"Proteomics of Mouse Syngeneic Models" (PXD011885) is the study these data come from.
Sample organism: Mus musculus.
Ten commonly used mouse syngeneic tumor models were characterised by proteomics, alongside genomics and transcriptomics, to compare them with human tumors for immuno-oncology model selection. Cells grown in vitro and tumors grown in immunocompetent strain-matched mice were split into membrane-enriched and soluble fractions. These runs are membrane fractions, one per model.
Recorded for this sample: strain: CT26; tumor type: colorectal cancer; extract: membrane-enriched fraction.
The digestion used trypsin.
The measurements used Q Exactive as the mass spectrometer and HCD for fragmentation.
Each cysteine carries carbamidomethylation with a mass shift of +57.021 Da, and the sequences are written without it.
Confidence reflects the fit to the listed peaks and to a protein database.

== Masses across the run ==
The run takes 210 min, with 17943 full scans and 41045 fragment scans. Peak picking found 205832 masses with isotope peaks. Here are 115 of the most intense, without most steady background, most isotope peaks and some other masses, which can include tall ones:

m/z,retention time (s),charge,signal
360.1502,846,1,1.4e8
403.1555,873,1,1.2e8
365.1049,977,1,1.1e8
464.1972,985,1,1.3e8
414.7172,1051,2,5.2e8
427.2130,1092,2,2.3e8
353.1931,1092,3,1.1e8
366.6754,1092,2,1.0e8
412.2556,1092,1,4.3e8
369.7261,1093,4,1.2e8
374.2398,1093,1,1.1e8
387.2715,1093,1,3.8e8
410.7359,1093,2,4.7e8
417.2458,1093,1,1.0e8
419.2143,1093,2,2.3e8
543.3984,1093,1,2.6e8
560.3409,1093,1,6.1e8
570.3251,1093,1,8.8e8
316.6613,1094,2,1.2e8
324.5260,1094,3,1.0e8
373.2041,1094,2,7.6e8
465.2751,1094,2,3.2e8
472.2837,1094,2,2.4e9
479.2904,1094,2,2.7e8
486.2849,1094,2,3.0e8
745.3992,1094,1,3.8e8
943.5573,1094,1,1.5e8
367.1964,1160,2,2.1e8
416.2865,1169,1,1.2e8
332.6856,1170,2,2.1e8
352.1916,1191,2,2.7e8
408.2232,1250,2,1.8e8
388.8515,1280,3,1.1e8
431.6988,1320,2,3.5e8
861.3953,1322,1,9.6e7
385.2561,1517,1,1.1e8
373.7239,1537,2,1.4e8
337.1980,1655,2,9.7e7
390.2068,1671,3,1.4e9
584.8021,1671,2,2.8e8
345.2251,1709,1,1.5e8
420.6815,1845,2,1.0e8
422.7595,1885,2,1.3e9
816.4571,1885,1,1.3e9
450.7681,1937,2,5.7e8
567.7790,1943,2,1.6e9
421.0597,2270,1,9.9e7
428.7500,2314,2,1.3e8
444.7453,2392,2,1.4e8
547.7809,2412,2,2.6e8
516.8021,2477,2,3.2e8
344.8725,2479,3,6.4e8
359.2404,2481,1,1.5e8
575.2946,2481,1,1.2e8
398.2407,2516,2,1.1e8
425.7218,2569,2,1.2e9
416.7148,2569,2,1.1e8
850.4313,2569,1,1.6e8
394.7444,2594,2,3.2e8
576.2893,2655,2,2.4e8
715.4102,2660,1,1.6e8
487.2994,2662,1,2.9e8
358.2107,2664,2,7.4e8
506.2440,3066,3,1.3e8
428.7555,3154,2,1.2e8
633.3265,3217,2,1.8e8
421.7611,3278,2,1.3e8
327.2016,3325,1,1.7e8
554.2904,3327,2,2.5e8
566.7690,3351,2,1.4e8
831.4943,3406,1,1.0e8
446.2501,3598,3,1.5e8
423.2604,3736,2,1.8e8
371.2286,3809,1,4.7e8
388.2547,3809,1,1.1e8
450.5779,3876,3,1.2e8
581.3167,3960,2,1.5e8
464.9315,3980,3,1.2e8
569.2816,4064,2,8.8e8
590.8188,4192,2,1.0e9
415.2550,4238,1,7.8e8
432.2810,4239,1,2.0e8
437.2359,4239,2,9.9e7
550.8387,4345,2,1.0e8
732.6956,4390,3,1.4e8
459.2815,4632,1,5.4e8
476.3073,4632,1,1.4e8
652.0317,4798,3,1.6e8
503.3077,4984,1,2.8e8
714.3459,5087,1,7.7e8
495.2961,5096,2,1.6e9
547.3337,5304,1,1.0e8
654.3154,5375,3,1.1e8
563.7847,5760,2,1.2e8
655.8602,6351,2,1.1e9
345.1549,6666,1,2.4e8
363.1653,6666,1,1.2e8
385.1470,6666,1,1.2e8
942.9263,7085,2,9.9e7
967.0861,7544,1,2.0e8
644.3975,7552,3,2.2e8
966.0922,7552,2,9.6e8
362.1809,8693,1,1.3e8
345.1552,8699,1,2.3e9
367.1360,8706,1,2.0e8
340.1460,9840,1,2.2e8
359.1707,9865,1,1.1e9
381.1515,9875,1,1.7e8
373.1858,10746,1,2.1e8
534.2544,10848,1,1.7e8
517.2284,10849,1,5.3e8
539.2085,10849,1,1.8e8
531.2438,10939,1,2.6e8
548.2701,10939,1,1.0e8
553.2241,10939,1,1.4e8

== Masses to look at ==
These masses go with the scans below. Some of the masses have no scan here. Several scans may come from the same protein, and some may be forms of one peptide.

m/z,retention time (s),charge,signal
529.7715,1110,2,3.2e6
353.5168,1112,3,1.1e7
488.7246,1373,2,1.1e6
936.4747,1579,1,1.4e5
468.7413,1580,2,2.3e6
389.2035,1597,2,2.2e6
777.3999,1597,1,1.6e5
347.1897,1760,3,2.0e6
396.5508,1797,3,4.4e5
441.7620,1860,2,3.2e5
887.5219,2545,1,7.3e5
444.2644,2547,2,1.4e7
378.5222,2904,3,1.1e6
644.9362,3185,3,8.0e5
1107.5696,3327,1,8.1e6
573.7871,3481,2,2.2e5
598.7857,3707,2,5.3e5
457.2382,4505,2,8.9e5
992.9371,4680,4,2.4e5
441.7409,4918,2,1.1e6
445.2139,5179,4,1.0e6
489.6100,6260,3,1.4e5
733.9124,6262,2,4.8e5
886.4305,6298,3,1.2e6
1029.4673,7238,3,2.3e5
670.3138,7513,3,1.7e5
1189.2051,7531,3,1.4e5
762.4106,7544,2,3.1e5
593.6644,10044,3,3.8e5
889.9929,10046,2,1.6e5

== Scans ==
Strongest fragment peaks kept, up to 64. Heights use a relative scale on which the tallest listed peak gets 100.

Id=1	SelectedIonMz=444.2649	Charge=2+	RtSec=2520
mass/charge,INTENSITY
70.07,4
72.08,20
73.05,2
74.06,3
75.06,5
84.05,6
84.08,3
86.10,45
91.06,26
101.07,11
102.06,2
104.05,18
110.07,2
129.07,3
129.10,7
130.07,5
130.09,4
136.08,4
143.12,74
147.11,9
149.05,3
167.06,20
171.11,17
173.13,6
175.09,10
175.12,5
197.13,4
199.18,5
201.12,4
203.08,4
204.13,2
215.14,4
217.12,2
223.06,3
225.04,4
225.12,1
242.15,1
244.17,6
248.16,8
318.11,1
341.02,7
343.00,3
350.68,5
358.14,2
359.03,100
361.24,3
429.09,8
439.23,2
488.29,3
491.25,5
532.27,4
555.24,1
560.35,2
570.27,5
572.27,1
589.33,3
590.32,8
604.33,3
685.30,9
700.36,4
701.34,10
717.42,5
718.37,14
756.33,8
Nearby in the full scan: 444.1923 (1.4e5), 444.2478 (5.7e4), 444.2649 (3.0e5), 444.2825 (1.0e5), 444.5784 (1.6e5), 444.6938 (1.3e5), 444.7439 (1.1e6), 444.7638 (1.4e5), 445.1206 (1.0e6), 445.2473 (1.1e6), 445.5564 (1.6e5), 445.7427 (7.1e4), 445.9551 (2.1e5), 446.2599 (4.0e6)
Best candidate: AVLLTQDK, 95%
Source protein: tRNA (guanine(6)-N(2))-methyltransferase THUMP3 (Thumpd3, P97770)
Identified fragments: 147.11 y(1); 491.25 y(4); 604.33 y(5); 717.42 y(6); 171.11 b(2); 129.10 y(1)-H2O; 130.09 y(1)-NH3; 143.12 a(2); 72.08 V immonium; 74.06 T immonium; 84.05 Q-NH3 immonium; 84.08 K-NH3 immonium; 86.10 L/I immonium; 101.07 Q immonium

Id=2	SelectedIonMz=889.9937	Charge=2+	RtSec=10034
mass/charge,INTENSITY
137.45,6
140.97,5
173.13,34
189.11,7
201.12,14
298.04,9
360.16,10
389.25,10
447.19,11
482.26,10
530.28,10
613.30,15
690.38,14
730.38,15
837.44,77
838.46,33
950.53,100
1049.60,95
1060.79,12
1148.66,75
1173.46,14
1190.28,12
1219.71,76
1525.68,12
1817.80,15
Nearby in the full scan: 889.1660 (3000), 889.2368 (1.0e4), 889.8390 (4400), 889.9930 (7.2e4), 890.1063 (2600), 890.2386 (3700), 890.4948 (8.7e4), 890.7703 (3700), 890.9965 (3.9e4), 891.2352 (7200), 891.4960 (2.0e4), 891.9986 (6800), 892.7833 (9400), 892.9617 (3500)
Best candidate: TVMDLAVVLFETATLR, 99%
Source protein: Endoplasmin (Hsp90b1, P08113)
Identified fragments: 389.25 y(3); 690.38 y(6); 837.44 y(7); 950.53 y(8); 1049.60 y(9); 1148.66 y(10); 1219.71 y(11); 201.12 b(2); 447.19 b(4); 730.38 b(7); 613.30 b(6)-H2O; 173.13 a(2); 360.16 internal MDL

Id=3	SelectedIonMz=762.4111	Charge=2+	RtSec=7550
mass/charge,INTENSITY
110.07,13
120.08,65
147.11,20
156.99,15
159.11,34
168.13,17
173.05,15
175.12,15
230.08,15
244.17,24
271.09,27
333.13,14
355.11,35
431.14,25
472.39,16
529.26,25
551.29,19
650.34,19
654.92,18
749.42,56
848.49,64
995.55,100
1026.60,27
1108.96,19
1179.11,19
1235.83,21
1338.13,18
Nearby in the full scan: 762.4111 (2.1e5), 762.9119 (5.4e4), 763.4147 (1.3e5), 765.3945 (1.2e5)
Best candidate: SVDNLFVVVQEFK, 99%
Source protein: tRNA (guanine(6)-N(2))-methyltransferase THUMP3 (Thumpd3, P97770)
Identified fragments: 147.11 y(1); 551.29 y(4); 650.34 y(5); 749.42 y(6); 848.49 y(7); 995.55 y(8); 529.26 b(5); 159.11 a(2); 230.08 internal DN; 120.08 F immonium

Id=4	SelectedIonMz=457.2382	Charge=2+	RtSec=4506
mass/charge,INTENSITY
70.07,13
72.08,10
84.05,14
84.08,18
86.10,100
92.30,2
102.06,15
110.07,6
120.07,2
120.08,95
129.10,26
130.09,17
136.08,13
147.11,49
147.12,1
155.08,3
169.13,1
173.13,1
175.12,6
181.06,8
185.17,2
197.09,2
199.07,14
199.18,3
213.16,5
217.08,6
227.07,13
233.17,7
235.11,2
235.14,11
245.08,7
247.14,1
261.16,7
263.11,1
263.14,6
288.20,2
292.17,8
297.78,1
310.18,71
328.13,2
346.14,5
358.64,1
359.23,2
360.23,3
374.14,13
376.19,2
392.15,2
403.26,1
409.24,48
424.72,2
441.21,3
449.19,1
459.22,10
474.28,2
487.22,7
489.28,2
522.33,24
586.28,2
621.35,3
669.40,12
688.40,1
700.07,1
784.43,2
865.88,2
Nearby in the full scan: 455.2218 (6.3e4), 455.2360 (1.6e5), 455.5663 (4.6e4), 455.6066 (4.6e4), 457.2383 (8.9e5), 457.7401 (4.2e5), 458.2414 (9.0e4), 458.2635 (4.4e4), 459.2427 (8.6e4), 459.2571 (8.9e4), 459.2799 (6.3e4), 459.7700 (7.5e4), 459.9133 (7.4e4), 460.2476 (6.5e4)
Best candidate: EDFLVYK, 99%
Source protein: Golgi integral membrane protein 4 (Golim4, Q8BXA1)
Identified fragments: 147.11 y(1); 310.18 y(2); 409.24 y(3); 522.33 y(4); 669.40 y(5); 784.43 y(6); 245.08 b(2); 392.15 b(3); 129.10 y(1)-H2O; 130.09 y(1)-NH3; 292.17 y(2)-H2O; 227.07 b(2)-H2O; 374.14 b(3)-H2O; 487.22 b(4)-H2O; 586.28 b(5)-H2O; 102.06 a(1); 217.08 a(2); 185.17 internal LV-CO; 213.16 internal LV; 233.17 internal FL-CO; 235.14 internal VY-CO; 261.16 internal FL; 263.14 internal VY; 360.23 internal FLV; 376.19 internal DFL; 72.08 V immonium; 84.05 E-H2O immonium; 84.08 K-NH3 immonium; 86.10 L/I immonium; 120.08 F immonium; 136.08 Y immonium

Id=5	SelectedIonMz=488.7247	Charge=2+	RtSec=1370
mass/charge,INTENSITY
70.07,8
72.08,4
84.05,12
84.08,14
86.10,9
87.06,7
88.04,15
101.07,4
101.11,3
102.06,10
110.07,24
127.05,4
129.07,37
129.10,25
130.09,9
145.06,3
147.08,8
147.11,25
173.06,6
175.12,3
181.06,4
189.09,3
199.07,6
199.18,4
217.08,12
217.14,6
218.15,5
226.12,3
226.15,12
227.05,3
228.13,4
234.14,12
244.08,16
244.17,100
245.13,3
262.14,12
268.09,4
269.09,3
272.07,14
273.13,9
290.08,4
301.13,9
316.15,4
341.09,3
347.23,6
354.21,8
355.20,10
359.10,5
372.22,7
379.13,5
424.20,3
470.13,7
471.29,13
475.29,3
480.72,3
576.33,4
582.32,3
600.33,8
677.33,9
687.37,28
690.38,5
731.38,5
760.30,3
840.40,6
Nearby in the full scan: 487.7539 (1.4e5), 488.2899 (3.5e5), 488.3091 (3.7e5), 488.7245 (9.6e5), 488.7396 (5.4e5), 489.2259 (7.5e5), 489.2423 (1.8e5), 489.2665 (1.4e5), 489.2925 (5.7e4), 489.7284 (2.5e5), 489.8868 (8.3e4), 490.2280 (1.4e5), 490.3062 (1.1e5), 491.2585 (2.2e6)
Best candidate: ECSEVQPK, 99%
Source protein: NADH dehydrogenase [ubiquinone] 1 alpha subcomplex subunit 2 (Ndufa2, Q9CQ75)
Identified fragments: 147.11 y(1); 244.17 y(2); 372.22 y(3); 471.29 y(4); 600.33 y(5); 687.37 y(6); 424.20 y(7)^2; 290.08 b(2); 129.10 y(1)-H2O; 130.09 y(1)-NH3; 226.15 y(2)-H2O; 354.21 y(3)-H2O; 355.20 y(3)-NH3; 582.32 y(5)-H2O; 272.07 b(2)-H2O; 359.10 b(3)-H2O; 102.06 a(1); 189.09 internal SE-CO; 199.07 internal SE-H2O; 217.08 internal SE; 226.12 internal QP; 228.13 internal VQ; 316.15 internal SEV; 70.07 P immonium; 72.08 V immonium; 84.05 E-H2O immonium; 84.08 K-NH3 immonium; 101.07 Q immonium; 101.11 K immonium
Likely interfering peptide: DGNNTQLSK/2 at m/z 488.74, with 173.06 b(2); 234.14 y(2); 347.23 y(3); 475.29 y(4); 576.33 y(5); 690.38 y(6)

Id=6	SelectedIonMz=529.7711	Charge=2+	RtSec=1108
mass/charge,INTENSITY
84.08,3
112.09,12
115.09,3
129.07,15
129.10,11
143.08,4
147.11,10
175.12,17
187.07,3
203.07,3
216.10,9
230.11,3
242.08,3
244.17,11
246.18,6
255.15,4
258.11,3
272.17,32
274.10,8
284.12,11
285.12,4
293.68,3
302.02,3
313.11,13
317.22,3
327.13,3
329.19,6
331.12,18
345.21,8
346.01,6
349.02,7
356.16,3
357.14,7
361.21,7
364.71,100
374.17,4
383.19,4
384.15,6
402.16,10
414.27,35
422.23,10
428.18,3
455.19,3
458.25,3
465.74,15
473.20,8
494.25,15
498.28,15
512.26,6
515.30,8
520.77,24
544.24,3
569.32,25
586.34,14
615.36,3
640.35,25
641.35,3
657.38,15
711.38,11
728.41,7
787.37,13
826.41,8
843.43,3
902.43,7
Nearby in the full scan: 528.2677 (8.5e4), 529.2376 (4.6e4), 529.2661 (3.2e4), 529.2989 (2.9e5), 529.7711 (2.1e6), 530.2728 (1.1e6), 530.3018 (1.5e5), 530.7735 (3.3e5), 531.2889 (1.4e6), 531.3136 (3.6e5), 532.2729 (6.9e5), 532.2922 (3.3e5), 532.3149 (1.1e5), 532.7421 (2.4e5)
Best candidate: AGSDAAASRPR, 99%
Source protein: Large ribosomal subunit protein eL6 (Rpl6, P47911)
Identified fragments: 175.12 y(1); 272.17 y(2); 515.30 y(4); 586.34 y(5); 293.68 y(5)^2; 657.38 y(6); 329.19 y(6)^2; 728.41 y(7); 364.71 y(7)^2; 843.43 y(8); 422.23 y(8)^2; 465.74 y(9)^2; 494.25 y(10)^2; 129.07 b(2); 216.10 b(3); 331.12 b(4); 402.16 b(5); 473.20 b(6); 544.24 b(7); 787.37 b(9); 255.15 y(2)-NH3; 498.28 y(4)-NH3; 569.32 y(5)-NH3; 640.35 y(6)-NH3; 711.38 y(7)-NH3; 826.41 y(8)-NH3; 313.11 b(4)-H2O; 384.15 b(5)-H2O; 455.19 b(6)-H2O; 374.17 a(5); 520.77 p-H2O^2; 115.09 internal AA-CO; 143.08 internal AA; 187.07 internal DA; 203.07 internal SD; 230.11 internal AAS; 258.11 internal DAA; 274.10 internal SDA; 112.09 R-NH3 immonium

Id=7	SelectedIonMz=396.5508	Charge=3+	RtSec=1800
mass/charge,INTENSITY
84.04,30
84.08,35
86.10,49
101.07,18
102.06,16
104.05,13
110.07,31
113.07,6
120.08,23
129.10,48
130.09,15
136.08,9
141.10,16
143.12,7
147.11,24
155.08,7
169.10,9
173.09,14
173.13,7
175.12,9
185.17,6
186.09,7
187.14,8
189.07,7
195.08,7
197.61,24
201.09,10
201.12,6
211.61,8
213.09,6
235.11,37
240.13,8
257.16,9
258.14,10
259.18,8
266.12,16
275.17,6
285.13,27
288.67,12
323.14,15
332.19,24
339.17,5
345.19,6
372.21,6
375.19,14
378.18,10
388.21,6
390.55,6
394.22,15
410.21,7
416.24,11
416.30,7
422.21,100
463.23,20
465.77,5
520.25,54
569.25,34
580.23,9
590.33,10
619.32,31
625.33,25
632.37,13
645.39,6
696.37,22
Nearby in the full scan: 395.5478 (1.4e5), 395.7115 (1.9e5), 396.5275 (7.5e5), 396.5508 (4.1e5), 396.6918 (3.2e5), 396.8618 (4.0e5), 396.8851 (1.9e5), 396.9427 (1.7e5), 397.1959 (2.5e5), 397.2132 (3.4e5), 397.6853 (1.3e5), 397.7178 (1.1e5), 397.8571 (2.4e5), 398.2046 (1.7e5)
Best candidate: QEVAQDTLRK, 99%
Source protein: Torsin-1A-interacting protein 2 (Tor1aip2, Q8BYU6)
Identified fragments: 147.11 y(1); 416.30 y(3); 259.18 y(4)^2; 632.37 y(5); 416.24 y(7)^2; 465.77 y(8)^2; 129.10 y(1)-H2O; 130.09 y(1)-NH3; 372.21 y(6)-NH3^2; 339.17 b(3)-H2O; 410.21 b(4)-H2O; 101.07 a(1); 390.55 p-H2O^3; 84.04 E-H2O immonium; 84.08 K-NH3 immonium; 86.10 L/I immonium; 102.06 E immonium

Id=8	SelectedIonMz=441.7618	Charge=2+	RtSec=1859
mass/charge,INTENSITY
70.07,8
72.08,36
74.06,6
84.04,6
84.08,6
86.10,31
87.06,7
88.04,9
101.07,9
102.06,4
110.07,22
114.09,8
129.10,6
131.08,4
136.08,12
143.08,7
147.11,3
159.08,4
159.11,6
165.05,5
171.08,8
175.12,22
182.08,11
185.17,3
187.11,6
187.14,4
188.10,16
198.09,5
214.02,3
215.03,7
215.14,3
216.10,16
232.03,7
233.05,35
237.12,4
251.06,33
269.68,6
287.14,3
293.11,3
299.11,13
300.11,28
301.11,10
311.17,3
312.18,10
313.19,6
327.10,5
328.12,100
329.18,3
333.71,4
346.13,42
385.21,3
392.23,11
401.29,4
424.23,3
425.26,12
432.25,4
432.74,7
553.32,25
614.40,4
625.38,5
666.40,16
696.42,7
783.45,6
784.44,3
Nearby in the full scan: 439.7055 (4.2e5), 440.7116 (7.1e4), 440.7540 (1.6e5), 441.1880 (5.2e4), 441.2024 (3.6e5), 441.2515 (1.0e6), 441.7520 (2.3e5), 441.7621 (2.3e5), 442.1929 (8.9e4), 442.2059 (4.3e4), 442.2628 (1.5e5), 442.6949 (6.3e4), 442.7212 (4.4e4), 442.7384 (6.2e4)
Best candidate: VSASHIIR, 99%
Source protein: ATP-dependent translocase ABCB1 (Abcb1b, P06795) (or a close relative)
Identified fragments: 175.12 y(1); 401.29 y(3); 269.68 y(4)^2; 625.38 y(5); 313.19 y(5)^2; 696.42 y(6); 783.45 y(7); 392.23 y(7)^2; 187.11 b(2); 159.11 a(2); 72.08 V immonium; 86.10 L/I immonium; 110.07 H immonium
Likely interfering peptide: NTLQLHR/2 at m/z 441.25, with 216.10 b(2); 312.18 y(2); 329.18 b(3); 425.26 y(3); 553.32 y(4); 666.40 y(5)

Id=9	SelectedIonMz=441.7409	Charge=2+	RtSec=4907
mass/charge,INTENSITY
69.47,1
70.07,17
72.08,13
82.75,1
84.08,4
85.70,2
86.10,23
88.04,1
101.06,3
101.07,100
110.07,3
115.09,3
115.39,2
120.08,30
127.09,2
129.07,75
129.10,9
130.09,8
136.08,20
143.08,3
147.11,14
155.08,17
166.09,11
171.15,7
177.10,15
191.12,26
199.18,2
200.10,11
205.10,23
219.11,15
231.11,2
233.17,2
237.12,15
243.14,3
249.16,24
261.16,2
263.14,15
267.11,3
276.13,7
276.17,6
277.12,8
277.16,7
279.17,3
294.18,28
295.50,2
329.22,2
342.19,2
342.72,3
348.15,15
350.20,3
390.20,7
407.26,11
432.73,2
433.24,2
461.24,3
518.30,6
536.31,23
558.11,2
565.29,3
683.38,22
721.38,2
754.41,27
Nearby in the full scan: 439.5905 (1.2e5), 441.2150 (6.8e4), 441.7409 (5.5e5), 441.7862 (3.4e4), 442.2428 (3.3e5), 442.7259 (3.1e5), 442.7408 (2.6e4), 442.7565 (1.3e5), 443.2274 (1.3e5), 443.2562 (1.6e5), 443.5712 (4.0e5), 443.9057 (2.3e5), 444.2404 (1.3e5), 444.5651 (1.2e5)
Best candidate: GAAFEIFK, 99%
Source protein: ATP-dependent translocase ABCB1 (Abcb1b, P06795)
Identified fragments: 147.11 y(1); 294.18 y(2); 407.26 y(3); 536.31 y(4); 683.38 y(5); 342.19 y(5)^2; 754.41 y(6); 129.07 b(2); 200.10 b(3); 129.10 y(1)-H2O; 130.09 y(1)-NH3; 276.17 y(2)-H2O; 277.16 y(2)-NH3; 518.30 y(4)-H2O; 101.07 a(2); 432.73 p-H2O^2; 115.09 internal AA-CO; 143.08 internal AA; 191.12 internal AF-CO; 219.11 internal AF; 277.12 internal FE; 348.15 internal AFE; 390.20 internal FEI; 461.24 internal AFEI; 84.08 K-NH3 immonium; 86.10 L/I immonium; 120.08 F immonium

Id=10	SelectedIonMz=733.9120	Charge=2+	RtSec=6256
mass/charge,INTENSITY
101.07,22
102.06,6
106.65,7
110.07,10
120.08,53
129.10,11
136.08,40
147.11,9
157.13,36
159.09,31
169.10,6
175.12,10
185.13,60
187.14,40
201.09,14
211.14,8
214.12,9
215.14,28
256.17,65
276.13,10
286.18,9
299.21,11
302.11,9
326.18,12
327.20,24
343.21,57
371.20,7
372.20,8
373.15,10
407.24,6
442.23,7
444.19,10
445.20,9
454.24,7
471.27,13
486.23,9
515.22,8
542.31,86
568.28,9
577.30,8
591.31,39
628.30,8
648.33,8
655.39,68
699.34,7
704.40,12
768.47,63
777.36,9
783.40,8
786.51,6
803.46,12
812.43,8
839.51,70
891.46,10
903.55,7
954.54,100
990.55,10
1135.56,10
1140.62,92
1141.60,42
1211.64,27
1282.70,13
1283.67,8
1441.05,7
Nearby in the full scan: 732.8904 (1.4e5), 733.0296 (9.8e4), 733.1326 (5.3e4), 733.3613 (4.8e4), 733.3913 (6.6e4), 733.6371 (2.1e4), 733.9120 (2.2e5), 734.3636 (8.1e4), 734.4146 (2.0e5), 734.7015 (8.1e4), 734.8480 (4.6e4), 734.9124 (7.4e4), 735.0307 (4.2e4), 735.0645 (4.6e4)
Best candidate: LAAAWDALIAQPAR, 99%
Source protein: ADP-dependent glucokinase (Adpgk, Q8VDL4)
Identified fragments: 175.12 y(1); 343.21 y(3); 471.27 y(4); 542.31 y(5); 655.39 y(6); 768.47 y(7); 839.51 y(8); 954.54 y(9); 1140.62 y(10); 1282.70 y(12); 185.13 b(2); 256.17 b(3); 327.20 b(4); 699.34 b(7); 812.43 b(8); 326.18 y(3)-NH3; 454.24 y(4)-NH3; 157.13 a(2); 299.21 a(4); 169.10 internal PA; 214.12 internal AAA; 302.11 internal WD; 373.15 internal AWD; 444.19 internal AAWD; 486.23 internal WDAL; 101.07 Q immonium; 159.09 W immonium

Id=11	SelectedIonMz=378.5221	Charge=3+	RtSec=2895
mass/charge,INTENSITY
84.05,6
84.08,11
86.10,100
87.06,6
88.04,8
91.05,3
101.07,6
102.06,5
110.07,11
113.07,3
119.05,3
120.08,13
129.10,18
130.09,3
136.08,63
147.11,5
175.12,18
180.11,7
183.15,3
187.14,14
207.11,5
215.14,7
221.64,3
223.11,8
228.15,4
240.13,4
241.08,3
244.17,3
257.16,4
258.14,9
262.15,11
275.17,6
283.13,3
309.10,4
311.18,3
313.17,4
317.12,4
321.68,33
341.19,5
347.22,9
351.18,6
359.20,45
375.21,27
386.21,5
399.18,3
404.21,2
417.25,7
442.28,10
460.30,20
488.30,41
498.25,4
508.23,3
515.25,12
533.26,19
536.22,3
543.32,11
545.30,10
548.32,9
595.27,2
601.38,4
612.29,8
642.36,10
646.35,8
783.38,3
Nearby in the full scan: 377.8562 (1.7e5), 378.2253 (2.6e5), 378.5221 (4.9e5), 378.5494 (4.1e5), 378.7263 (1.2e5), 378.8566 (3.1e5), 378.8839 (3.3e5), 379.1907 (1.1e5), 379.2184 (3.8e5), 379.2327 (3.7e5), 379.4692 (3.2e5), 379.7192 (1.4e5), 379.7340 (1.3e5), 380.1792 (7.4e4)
Best candidate: NVHFNYPSR, 99%
Source protein: ATP-dependent translocase ABCB1 (Abcb1b, P06795)
Identified fragments: 175.12 y(1); 262.15 y(2); 359.20 y(3); 180.11 y(3)^2; 783.38 y(6); 351.18 b(3); 498.25 b(4); 612.29 b(5); 341.19 y(3)-H2O; 595.27 b(5)-NH3; 87.06 a(1); 399.18 internal HFN; 110.07 H immonium; 120.08 F immonium; 136.08 Y immonium
Likely interfering peptide: RAFLIEEQK/3 at m/z 378.55, with 147.11 y(1); 228.15 b(2); 275.17 y(2); 375.21 b(3); 404.21 y(3); 488.30 b(4); 533.26 y(4); 601.38 b(5); 646.35 y(5)

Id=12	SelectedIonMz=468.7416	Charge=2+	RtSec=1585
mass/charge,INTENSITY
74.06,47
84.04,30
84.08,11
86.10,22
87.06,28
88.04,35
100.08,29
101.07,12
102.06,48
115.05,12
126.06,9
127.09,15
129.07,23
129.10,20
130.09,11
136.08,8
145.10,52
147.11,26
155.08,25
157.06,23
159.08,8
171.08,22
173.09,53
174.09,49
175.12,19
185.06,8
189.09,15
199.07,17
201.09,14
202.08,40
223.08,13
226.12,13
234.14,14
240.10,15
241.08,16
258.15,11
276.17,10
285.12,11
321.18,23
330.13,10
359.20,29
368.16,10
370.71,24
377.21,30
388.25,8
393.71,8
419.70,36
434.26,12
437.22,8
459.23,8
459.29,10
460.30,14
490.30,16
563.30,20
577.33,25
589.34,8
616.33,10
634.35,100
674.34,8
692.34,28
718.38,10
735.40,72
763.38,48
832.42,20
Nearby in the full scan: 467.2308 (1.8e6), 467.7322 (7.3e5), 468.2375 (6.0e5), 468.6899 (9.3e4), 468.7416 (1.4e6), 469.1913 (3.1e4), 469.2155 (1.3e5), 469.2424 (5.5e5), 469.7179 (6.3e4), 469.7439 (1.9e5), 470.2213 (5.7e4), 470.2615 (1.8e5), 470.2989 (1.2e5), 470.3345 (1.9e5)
Best candidate: NSTGSLTTR, 99%
Source protein: ATP-dependent translocase ABCB1 (Abcb1b, P06795)
Identified fragments: 175.12 y(1); 276.17 y(2); 377.21 y(3); 490.30 y(4); 577.33 y(5); 634.35 y(6); 735.40 y(7); 202.08 b(2); 185.06 b(2)-NH3; 285.12 b(3)-H2O; 87.06 a(1); 174.09 a(2); 258.15 internal GSL; 74.06 T immonium; 86.10 L/I immonium

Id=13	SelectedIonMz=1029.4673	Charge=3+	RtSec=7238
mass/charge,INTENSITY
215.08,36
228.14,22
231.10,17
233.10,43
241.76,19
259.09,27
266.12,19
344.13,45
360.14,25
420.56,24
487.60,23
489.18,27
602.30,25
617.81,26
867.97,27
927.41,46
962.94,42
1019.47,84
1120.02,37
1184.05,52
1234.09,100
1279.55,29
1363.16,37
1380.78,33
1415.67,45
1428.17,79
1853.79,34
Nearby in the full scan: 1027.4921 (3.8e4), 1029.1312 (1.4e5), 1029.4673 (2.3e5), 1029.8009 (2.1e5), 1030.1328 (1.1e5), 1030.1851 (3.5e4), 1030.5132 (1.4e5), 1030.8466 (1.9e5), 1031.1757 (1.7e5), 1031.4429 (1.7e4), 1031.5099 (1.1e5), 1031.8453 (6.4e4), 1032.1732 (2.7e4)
Best candidate: no reliable match

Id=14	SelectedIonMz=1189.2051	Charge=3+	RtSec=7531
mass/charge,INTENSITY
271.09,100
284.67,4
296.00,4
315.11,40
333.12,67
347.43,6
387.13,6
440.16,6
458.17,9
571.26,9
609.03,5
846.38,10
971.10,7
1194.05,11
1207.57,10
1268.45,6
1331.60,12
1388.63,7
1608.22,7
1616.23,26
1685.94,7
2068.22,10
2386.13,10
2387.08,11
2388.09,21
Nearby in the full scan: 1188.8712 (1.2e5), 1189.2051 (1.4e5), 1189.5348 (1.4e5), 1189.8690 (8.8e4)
Best candidate: no confident match

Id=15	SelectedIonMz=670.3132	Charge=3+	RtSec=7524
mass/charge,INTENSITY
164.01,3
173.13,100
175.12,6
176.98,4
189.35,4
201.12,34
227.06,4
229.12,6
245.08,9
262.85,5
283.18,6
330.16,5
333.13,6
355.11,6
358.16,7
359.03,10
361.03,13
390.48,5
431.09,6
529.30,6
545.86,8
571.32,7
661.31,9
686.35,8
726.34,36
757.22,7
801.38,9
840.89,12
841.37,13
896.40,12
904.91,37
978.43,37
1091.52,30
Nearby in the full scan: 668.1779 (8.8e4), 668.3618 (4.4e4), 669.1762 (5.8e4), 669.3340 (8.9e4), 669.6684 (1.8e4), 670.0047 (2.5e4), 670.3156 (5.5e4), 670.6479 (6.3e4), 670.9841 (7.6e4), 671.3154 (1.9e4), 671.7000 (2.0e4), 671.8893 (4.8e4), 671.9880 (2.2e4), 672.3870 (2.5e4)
Best candidate: TVEDIMTQLHDCFMIR, 90%
Source protein: Metal transporter CNNM4 (Cnnm4, Q69ZF7)
Identified fragments: 175.12 y(1); 726.34 y(5); 841.37 y(6); 978.43 y(7); 1091.52 y(8); 904.91 y(14)^2; 201.12 b(2); 330.16 b(3); 896.40 y(14)-NH3^2; 173.13 a(2); 229.12 internal VE; 245.08 internal ED

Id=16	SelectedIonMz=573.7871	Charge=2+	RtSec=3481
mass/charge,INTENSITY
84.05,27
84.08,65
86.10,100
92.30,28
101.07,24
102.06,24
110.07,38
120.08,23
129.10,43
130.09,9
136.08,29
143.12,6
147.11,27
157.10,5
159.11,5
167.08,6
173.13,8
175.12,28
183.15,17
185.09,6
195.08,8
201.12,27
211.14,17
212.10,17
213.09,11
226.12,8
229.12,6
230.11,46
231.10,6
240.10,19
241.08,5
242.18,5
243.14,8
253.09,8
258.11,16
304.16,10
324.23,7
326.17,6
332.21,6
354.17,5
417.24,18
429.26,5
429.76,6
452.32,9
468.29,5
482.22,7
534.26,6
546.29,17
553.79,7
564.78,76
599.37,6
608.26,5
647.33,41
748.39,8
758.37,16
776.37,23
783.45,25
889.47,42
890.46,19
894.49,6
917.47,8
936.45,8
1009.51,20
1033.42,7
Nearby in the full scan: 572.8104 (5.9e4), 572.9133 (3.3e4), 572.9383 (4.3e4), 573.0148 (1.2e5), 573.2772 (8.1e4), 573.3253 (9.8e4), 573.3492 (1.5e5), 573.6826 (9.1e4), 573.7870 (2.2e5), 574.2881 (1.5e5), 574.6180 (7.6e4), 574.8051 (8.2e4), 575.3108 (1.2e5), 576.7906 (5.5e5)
Best candidate: QELETELER, 99%
Source protein: Golgin subfamily A member 5 (Golga5, Q9QYE6)
Identified fragments: 175.12 y(1); 304.16 y(2); 417.24 y(3); 546.29 y(4); 647.33 y(5); 776.37 y(6); 889.47 y(7); 258.11 b(2); 758.37 y(6)-H2O; 240.10 b(2)-H2O; 241.08 b(2)-NH3; 354.17 b(3)-NH3; 482.22 b(4)-H2O; 101.07 a(1); 230.11 a(2); 564.78 p-H2O^2; 213.09 internal ET-H2O; 231.10 internal ET; 243.14 internal EL; 84.05 E-H2O immonium; 86.10 L/I immonium; 102.06 E immonium

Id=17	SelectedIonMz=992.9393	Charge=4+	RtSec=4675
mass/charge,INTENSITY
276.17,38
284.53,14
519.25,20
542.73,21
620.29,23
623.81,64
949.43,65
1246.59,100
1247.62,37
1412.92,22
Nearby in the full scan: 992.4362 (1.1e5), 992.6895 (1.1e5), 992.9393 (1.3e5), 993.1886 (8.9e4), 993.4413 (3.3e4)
Best candidate: SQNTNMSDSGCRDPVGDSQNVLENDPSINSQTQDTR picked at isotope +2, 50%
Source protein: Torsin-1A-interacting protein 2 (Tor1aip2, Q8BYU6), if the peptide is right
Identified fragments: 276.17 y(2); 519.25 y(4); 620.29 y(5); 949.43 y(8); 1246.59 y(11); 623.81 y(11)^2

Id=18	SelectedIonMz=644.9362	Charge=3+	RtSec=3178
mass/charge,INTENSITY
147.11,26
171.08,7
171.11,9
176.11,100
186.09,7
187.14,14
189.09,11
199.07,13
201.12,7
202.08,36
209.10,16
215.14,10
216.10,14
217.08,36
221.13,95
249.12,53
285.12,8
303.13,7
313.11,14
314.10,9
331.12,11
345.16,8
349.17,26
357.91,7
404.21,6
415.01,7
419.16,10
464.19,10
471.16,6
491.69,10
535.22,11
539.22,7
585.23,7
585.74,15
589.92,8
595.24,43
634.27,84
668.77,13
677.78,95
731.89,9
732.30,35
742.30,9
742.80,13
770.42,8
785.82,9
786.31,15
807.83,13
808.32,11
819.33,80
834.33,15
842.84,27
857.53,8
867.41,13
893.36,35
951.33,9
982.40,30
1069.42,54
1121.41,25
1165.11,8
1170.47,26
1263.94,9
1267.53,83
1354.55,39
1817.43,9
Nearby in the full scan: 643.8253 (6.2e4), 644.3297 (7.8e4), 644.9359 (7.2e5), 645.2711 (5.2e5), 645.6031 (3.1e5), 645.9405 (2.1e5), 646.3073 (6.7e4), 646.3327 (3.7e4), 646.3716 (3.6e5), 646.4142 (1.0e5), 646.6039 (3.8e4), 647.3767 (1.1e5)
Best candidate: FTNSESPTSYSHMDSDK, 99%
Source protein: Torsin-1A-interacting protein 2 (Tor1aip2, Q8BYU6)
Identified fragments: 147.11 y(1); 349.17 y(3); 464.19 y(4); 595.24 y(5); 732.30 y(6); 819.33 y(7); 982.40 y(8); 1069.42 y(9); 535.22 y(9)^2; 1170.47 y(10); 585.74 y(10)^2; 1267.53 y(11); 634.27 y(11)^2; 1354.55 y(12); 677.78 y(12)^2; 742.30 y(13)^2; 785.82 y(14)^2; 842.84 y(15)^2; 893.36 y(16)^2; 249.12 b(2); 668.77 y(12)-H2O^2; 834.33 y(15)-NH3^2; 345.16 b(3)-H2O; 221.13 a(2); 171.08 internal TS-H2O; 189.09 internal TS; 199.07 internal SE-H2O; 202.08 internal NS; 216.10 internal TN; 217.08 internal SE; 285.12 internal TNS-H2O; 303.13 internal TNS; 313.11 internal NSE-H2O; 331.12 internal NSE; 471.16 internal SHMD; 742.80 y(13)^2+i; 786.31 y(14)^2+i

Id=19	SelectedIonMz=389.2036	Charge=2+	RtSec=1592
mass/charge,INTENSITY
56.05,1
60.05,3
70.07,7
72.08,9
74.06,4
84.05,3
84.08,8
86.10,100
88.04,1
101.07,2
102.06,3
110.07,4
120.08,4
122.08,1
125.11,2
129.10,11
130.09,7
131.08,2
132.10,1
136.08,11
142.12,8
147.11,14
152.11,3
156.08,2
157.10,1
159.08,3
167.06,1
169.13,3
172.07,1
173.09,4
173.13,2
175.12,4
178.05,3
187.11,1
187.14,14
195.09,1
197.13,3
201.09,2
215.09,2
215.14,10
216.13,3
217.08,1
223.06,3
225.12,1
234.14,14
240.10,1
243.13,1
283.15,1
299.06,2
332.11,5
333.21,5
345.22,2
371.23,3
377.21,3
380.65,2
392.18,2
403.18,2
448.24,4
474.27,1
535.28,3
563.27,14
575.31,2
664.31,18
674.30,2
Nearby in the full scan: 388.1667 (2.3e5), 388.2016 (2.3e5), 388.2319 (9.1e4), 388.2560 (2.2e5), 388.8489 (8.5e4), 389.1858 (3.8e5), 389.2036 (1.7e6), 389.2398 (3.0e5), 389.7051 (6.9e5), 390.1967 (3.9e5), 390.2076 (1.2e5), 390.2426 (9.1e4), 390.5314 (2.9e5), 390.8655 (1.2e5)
Best candidate: LTDDVSK, 99%
Source protein: ATP-dependent translocase ABCB1 (Abcb1b, P06795) (or a close relative)
Identified fragments: 147.11 y(1); 234.14 y(2); 333.21 y(3); 448.24 y(4); 563.27 y(5); 664.31 y(6); 215.14 b(2); 129.10 y(1)-H2O; 130.09 y(1)-NH3; 216.13 y(2)-H2O; 197.13 b(2)-H2O; 187.14 a(2); 187.11 internal VS; 217.08 internal TD; 332.11 internal TDD; 60.05 S immonium; 72.08 V immonium; 74.06 T immonium; 84.08 K-NH3 immonium; 86.10 L/I immonium; 88.04 D immonium

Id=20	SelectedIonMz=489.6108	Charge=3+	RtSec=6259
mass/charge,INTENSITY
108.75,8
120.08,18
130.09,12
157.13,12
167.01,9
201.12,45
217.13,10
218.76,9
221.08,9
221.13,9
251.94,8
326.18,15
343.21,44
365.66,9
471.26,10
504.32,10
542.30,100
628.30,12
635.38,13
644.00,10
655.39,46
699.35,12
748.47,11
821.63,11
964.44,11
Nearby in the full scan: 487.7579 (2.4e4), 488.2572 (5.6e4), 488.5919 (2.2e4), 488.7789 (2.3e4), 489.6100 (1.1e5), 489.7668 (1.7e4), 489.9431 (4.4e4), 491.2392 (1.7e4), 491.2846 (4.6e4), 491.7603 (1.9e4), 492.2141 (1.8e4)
Same neutral mass as scan 10, in a different charge state and at about the same time. Shared peaks include scan 10's b(7), y(3), y(4), y(5) and y(6).
Best candidate: LAAAWDALIAQPAR, 90%
Source protein: ADP-dependent glucokinase (Adpgk, Q8VDL4)
Identified fragments: 343.21 y(3); 471.26 y(4); 542.30 y(5); 655.39 y(6); 628.30 b(6); 699.35 b(7); 326.18 y(3)-NH3; 157.13 a(2)

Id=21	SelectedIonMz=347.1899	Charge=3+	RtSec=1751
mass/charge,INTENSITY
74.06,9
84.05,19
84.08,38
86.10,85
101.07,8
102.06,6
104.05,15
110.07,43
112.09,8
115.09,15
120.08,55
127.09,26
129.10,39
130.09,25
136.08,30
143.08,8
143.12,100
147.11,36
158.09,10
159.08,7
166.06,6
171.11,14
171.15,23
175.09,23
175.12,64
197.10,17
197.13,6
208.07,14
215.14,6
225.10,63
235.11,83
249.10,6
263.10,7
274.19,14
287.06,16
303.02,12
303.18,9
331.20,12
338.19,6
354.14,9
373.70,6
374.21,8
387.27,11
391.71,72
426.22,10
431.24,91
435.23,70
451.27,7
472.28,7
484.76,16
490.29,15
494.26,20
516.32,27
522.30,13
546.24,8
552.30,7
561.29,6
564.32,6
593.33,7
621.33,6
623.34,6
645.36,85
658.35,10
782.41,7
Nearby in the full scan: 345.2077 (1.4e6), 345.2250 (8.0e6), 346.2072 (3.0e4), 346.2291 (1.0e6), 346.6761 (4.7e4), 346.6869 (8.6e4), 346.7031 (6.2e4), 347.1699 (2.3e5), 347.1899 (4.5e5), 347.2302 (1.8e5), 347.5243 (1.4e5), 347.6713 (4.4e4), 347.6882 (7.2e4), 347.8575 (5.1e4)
Best candidate: AVSHEEIVR, 99%
Source protein: ATP-dependent translocase ABCB1 (Abcb1b, P06795)
Identified fragments: 175.12 y(1); 274.19 y(2); 387.27 y(3); 516.32 y(4); 645.36 y(5); 782.41 y(6); 391.71 y(6)^2; 435.23 y(7)^2; 484.76 y(8)^2; 171.11 b(2); 158.09 y(1)-NH3; 426.22 y(7)-H2O^2; 143.12 a(2); 197.10 internal SH-CO; 225.10 internal SH; 354.14 internal SHE; 84.05 E-H2O immonium; 86.10 L/I immonium; 102.06 E immonium; 110.07 H immonium; 112.09 R-NH3 immonium

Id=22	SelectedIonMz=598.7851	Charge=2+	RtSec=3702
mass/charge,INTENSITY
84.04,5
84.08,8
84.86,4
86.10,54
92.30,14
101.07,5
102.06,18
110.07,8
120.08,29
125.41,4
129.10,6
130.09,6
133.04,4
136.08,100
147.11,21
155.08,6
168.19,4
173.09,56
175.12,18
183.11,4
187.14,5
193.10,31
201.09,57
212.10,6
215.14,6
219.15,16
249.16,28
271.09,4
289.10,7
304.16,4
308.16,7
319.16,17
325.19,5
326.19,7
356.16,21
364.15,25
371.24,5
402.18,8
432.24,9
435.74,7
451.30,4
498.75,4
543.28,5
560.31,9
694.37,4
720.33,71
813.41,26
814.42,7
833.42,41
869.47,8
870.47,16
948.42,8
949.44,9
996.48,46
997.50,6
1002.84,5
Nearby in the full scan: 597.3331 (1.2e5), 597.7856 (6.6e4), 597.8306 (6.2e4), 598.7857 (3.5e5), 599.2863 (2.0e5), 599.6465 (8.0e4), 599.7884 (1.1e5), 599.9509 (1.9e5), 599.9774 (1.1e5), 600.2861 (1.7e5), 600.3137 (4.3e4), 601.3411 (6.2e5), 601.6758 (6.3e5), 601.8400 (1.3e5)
Best candidate: AEYLCQIGDK, 99%
Source protein: 26S proteasome non-ATPase regulatory subunit 6 (Psmd6, Q99JI4)
Identified fragments: 147.11 y(1); 319.16 y(3); 432.24 y(4); 560.31 y(5); 720.33 y(6); 833.42 y(7); 996.48 y(8); 498.75 y(8)^2; 201.09 b(2); 364.15 b(3); 129.10 y(1)-H2O; 130.09 y(1)-NH3; 543.28 y(5)-NH3; 173.09 a(2); 289.10 internal CQ; 402.18 internal LCQ; 84.04 E-H2O immonium; 84.08 K-NH3 immonium; 86.10 L/I immonium; 101.07 Q immonium; 102.06 E immonium; 133.04 C(cam) immonium; 136.08 Y immonium

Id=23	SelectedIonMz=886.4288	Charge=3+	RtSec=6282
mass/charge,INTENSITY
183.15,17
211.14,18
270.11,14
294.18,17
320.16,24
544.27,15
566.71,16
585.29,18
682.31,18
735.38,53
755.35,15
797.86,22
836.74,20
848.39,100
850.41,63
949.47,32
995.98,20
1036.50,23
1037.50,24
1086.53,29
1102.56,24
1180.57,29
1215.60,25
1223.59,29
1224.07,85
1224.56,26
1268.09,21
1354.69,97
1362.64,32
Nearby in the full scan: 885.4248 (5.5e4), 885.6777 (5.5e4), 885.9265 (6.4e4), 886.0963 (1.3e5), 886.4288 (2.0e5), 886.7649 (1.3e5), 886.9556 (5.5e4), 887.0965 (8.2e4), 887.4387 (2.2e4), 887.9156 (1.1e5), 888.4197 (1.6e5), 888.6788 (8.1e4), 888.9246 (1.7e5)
Best candidate: no reliable match

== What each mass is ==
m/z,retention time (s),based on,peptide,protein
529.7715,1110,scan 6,AGSDAAASRPR,Rpl6
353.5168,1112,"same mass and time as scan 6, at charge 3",AGSDAAASRPR,Rpl6
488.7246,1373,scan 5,ECSEVQPK,Ndufa2
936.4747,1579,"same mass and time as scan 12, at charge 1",NSTGSLTTR,Abcb1b
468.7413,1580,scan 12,NSTGSLTTR,Abcb1b
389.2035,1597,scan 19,LTDDVSK,Abcb1b (or a close relative)
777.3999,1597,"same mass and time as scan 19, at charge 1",LTDDVSK,Abcb1b (or a close relative)
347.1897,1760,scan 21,AVSHEEIVR,Abcb1b
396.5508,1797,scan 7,QEVAQDTLRK,Tor1aip2
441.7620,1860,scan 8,VSASHIIR,Abcb1b (or a close relative)
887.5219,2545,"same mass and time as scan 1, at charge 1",AVLLTQDK,Thumpd3
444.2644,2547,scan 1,AVLLTQDK,Thumpd3
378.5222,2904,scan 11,NVHFNYPSR,Abcb1b
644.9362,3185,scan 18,FTNSESPTSYSHMDSDK,Tor1aip2
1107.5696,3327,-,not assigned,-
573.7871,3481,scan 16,QELETELER,Golga5
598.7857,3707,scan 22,AEYLCQIGDK,Psmd6
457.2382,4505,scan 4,EDFLVYK,Golim4
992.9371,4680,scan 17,SQNTNMSDSGCRDPVGDSQNVLENDPSINSQTQDTR picked at isotope +2 (uncertain),"Tor1aip2, if the peptide is right"
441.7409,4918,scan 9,GAAFEIFK,Abcb1b
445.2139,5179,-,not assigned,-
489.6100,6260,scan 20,LAAAWDALIAQPAR,Adpgk
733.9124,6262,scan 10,LAAAWDALIAQPAR,Adpgk
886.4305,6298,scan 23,not assigned,-
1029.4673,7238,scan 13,not assigned,-
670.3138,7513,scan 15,TVEDIMTQLHDCFMIR,Cnnm4
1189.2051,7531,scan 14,not assigned,-
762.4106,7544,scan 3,SVDNLFVVVQEFK,Thumpd3
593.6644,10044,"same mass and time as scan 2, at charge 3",TVMDLAVVLFETATLR,Hsp90b1
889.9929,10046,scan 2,TVMDLAVVLFETATLR,Hsp90b1

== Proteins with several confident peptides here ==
- Scans 1 and 3: 2 peptides of tRNA (guanine(6)-N(2))-methyltransferase THUMP3 (Thumpd3, P97770). These scans cover residues 92-104 and 443-450 of its 505 residues.
- Scans 7 and 18: 2 peptides of Torsin-1A-interacting protein 2 (Tor1aip2, Q8BYU6). These scans cover residues 232-241 and 458-474 of its 502 residues. Scan 17 may belong here too.
- Scans 8, 9, 11, 12, 19 and 21: 6 peptides of ATP-dependent translocase ABCB1 (Abcb1b, P06795). These scans cover residues 174-180, 359-366, 395-403, 807-815, 1001-1008 and 1137-1145 of its 1276 residues. 2 of the peptides could also come from a close relative.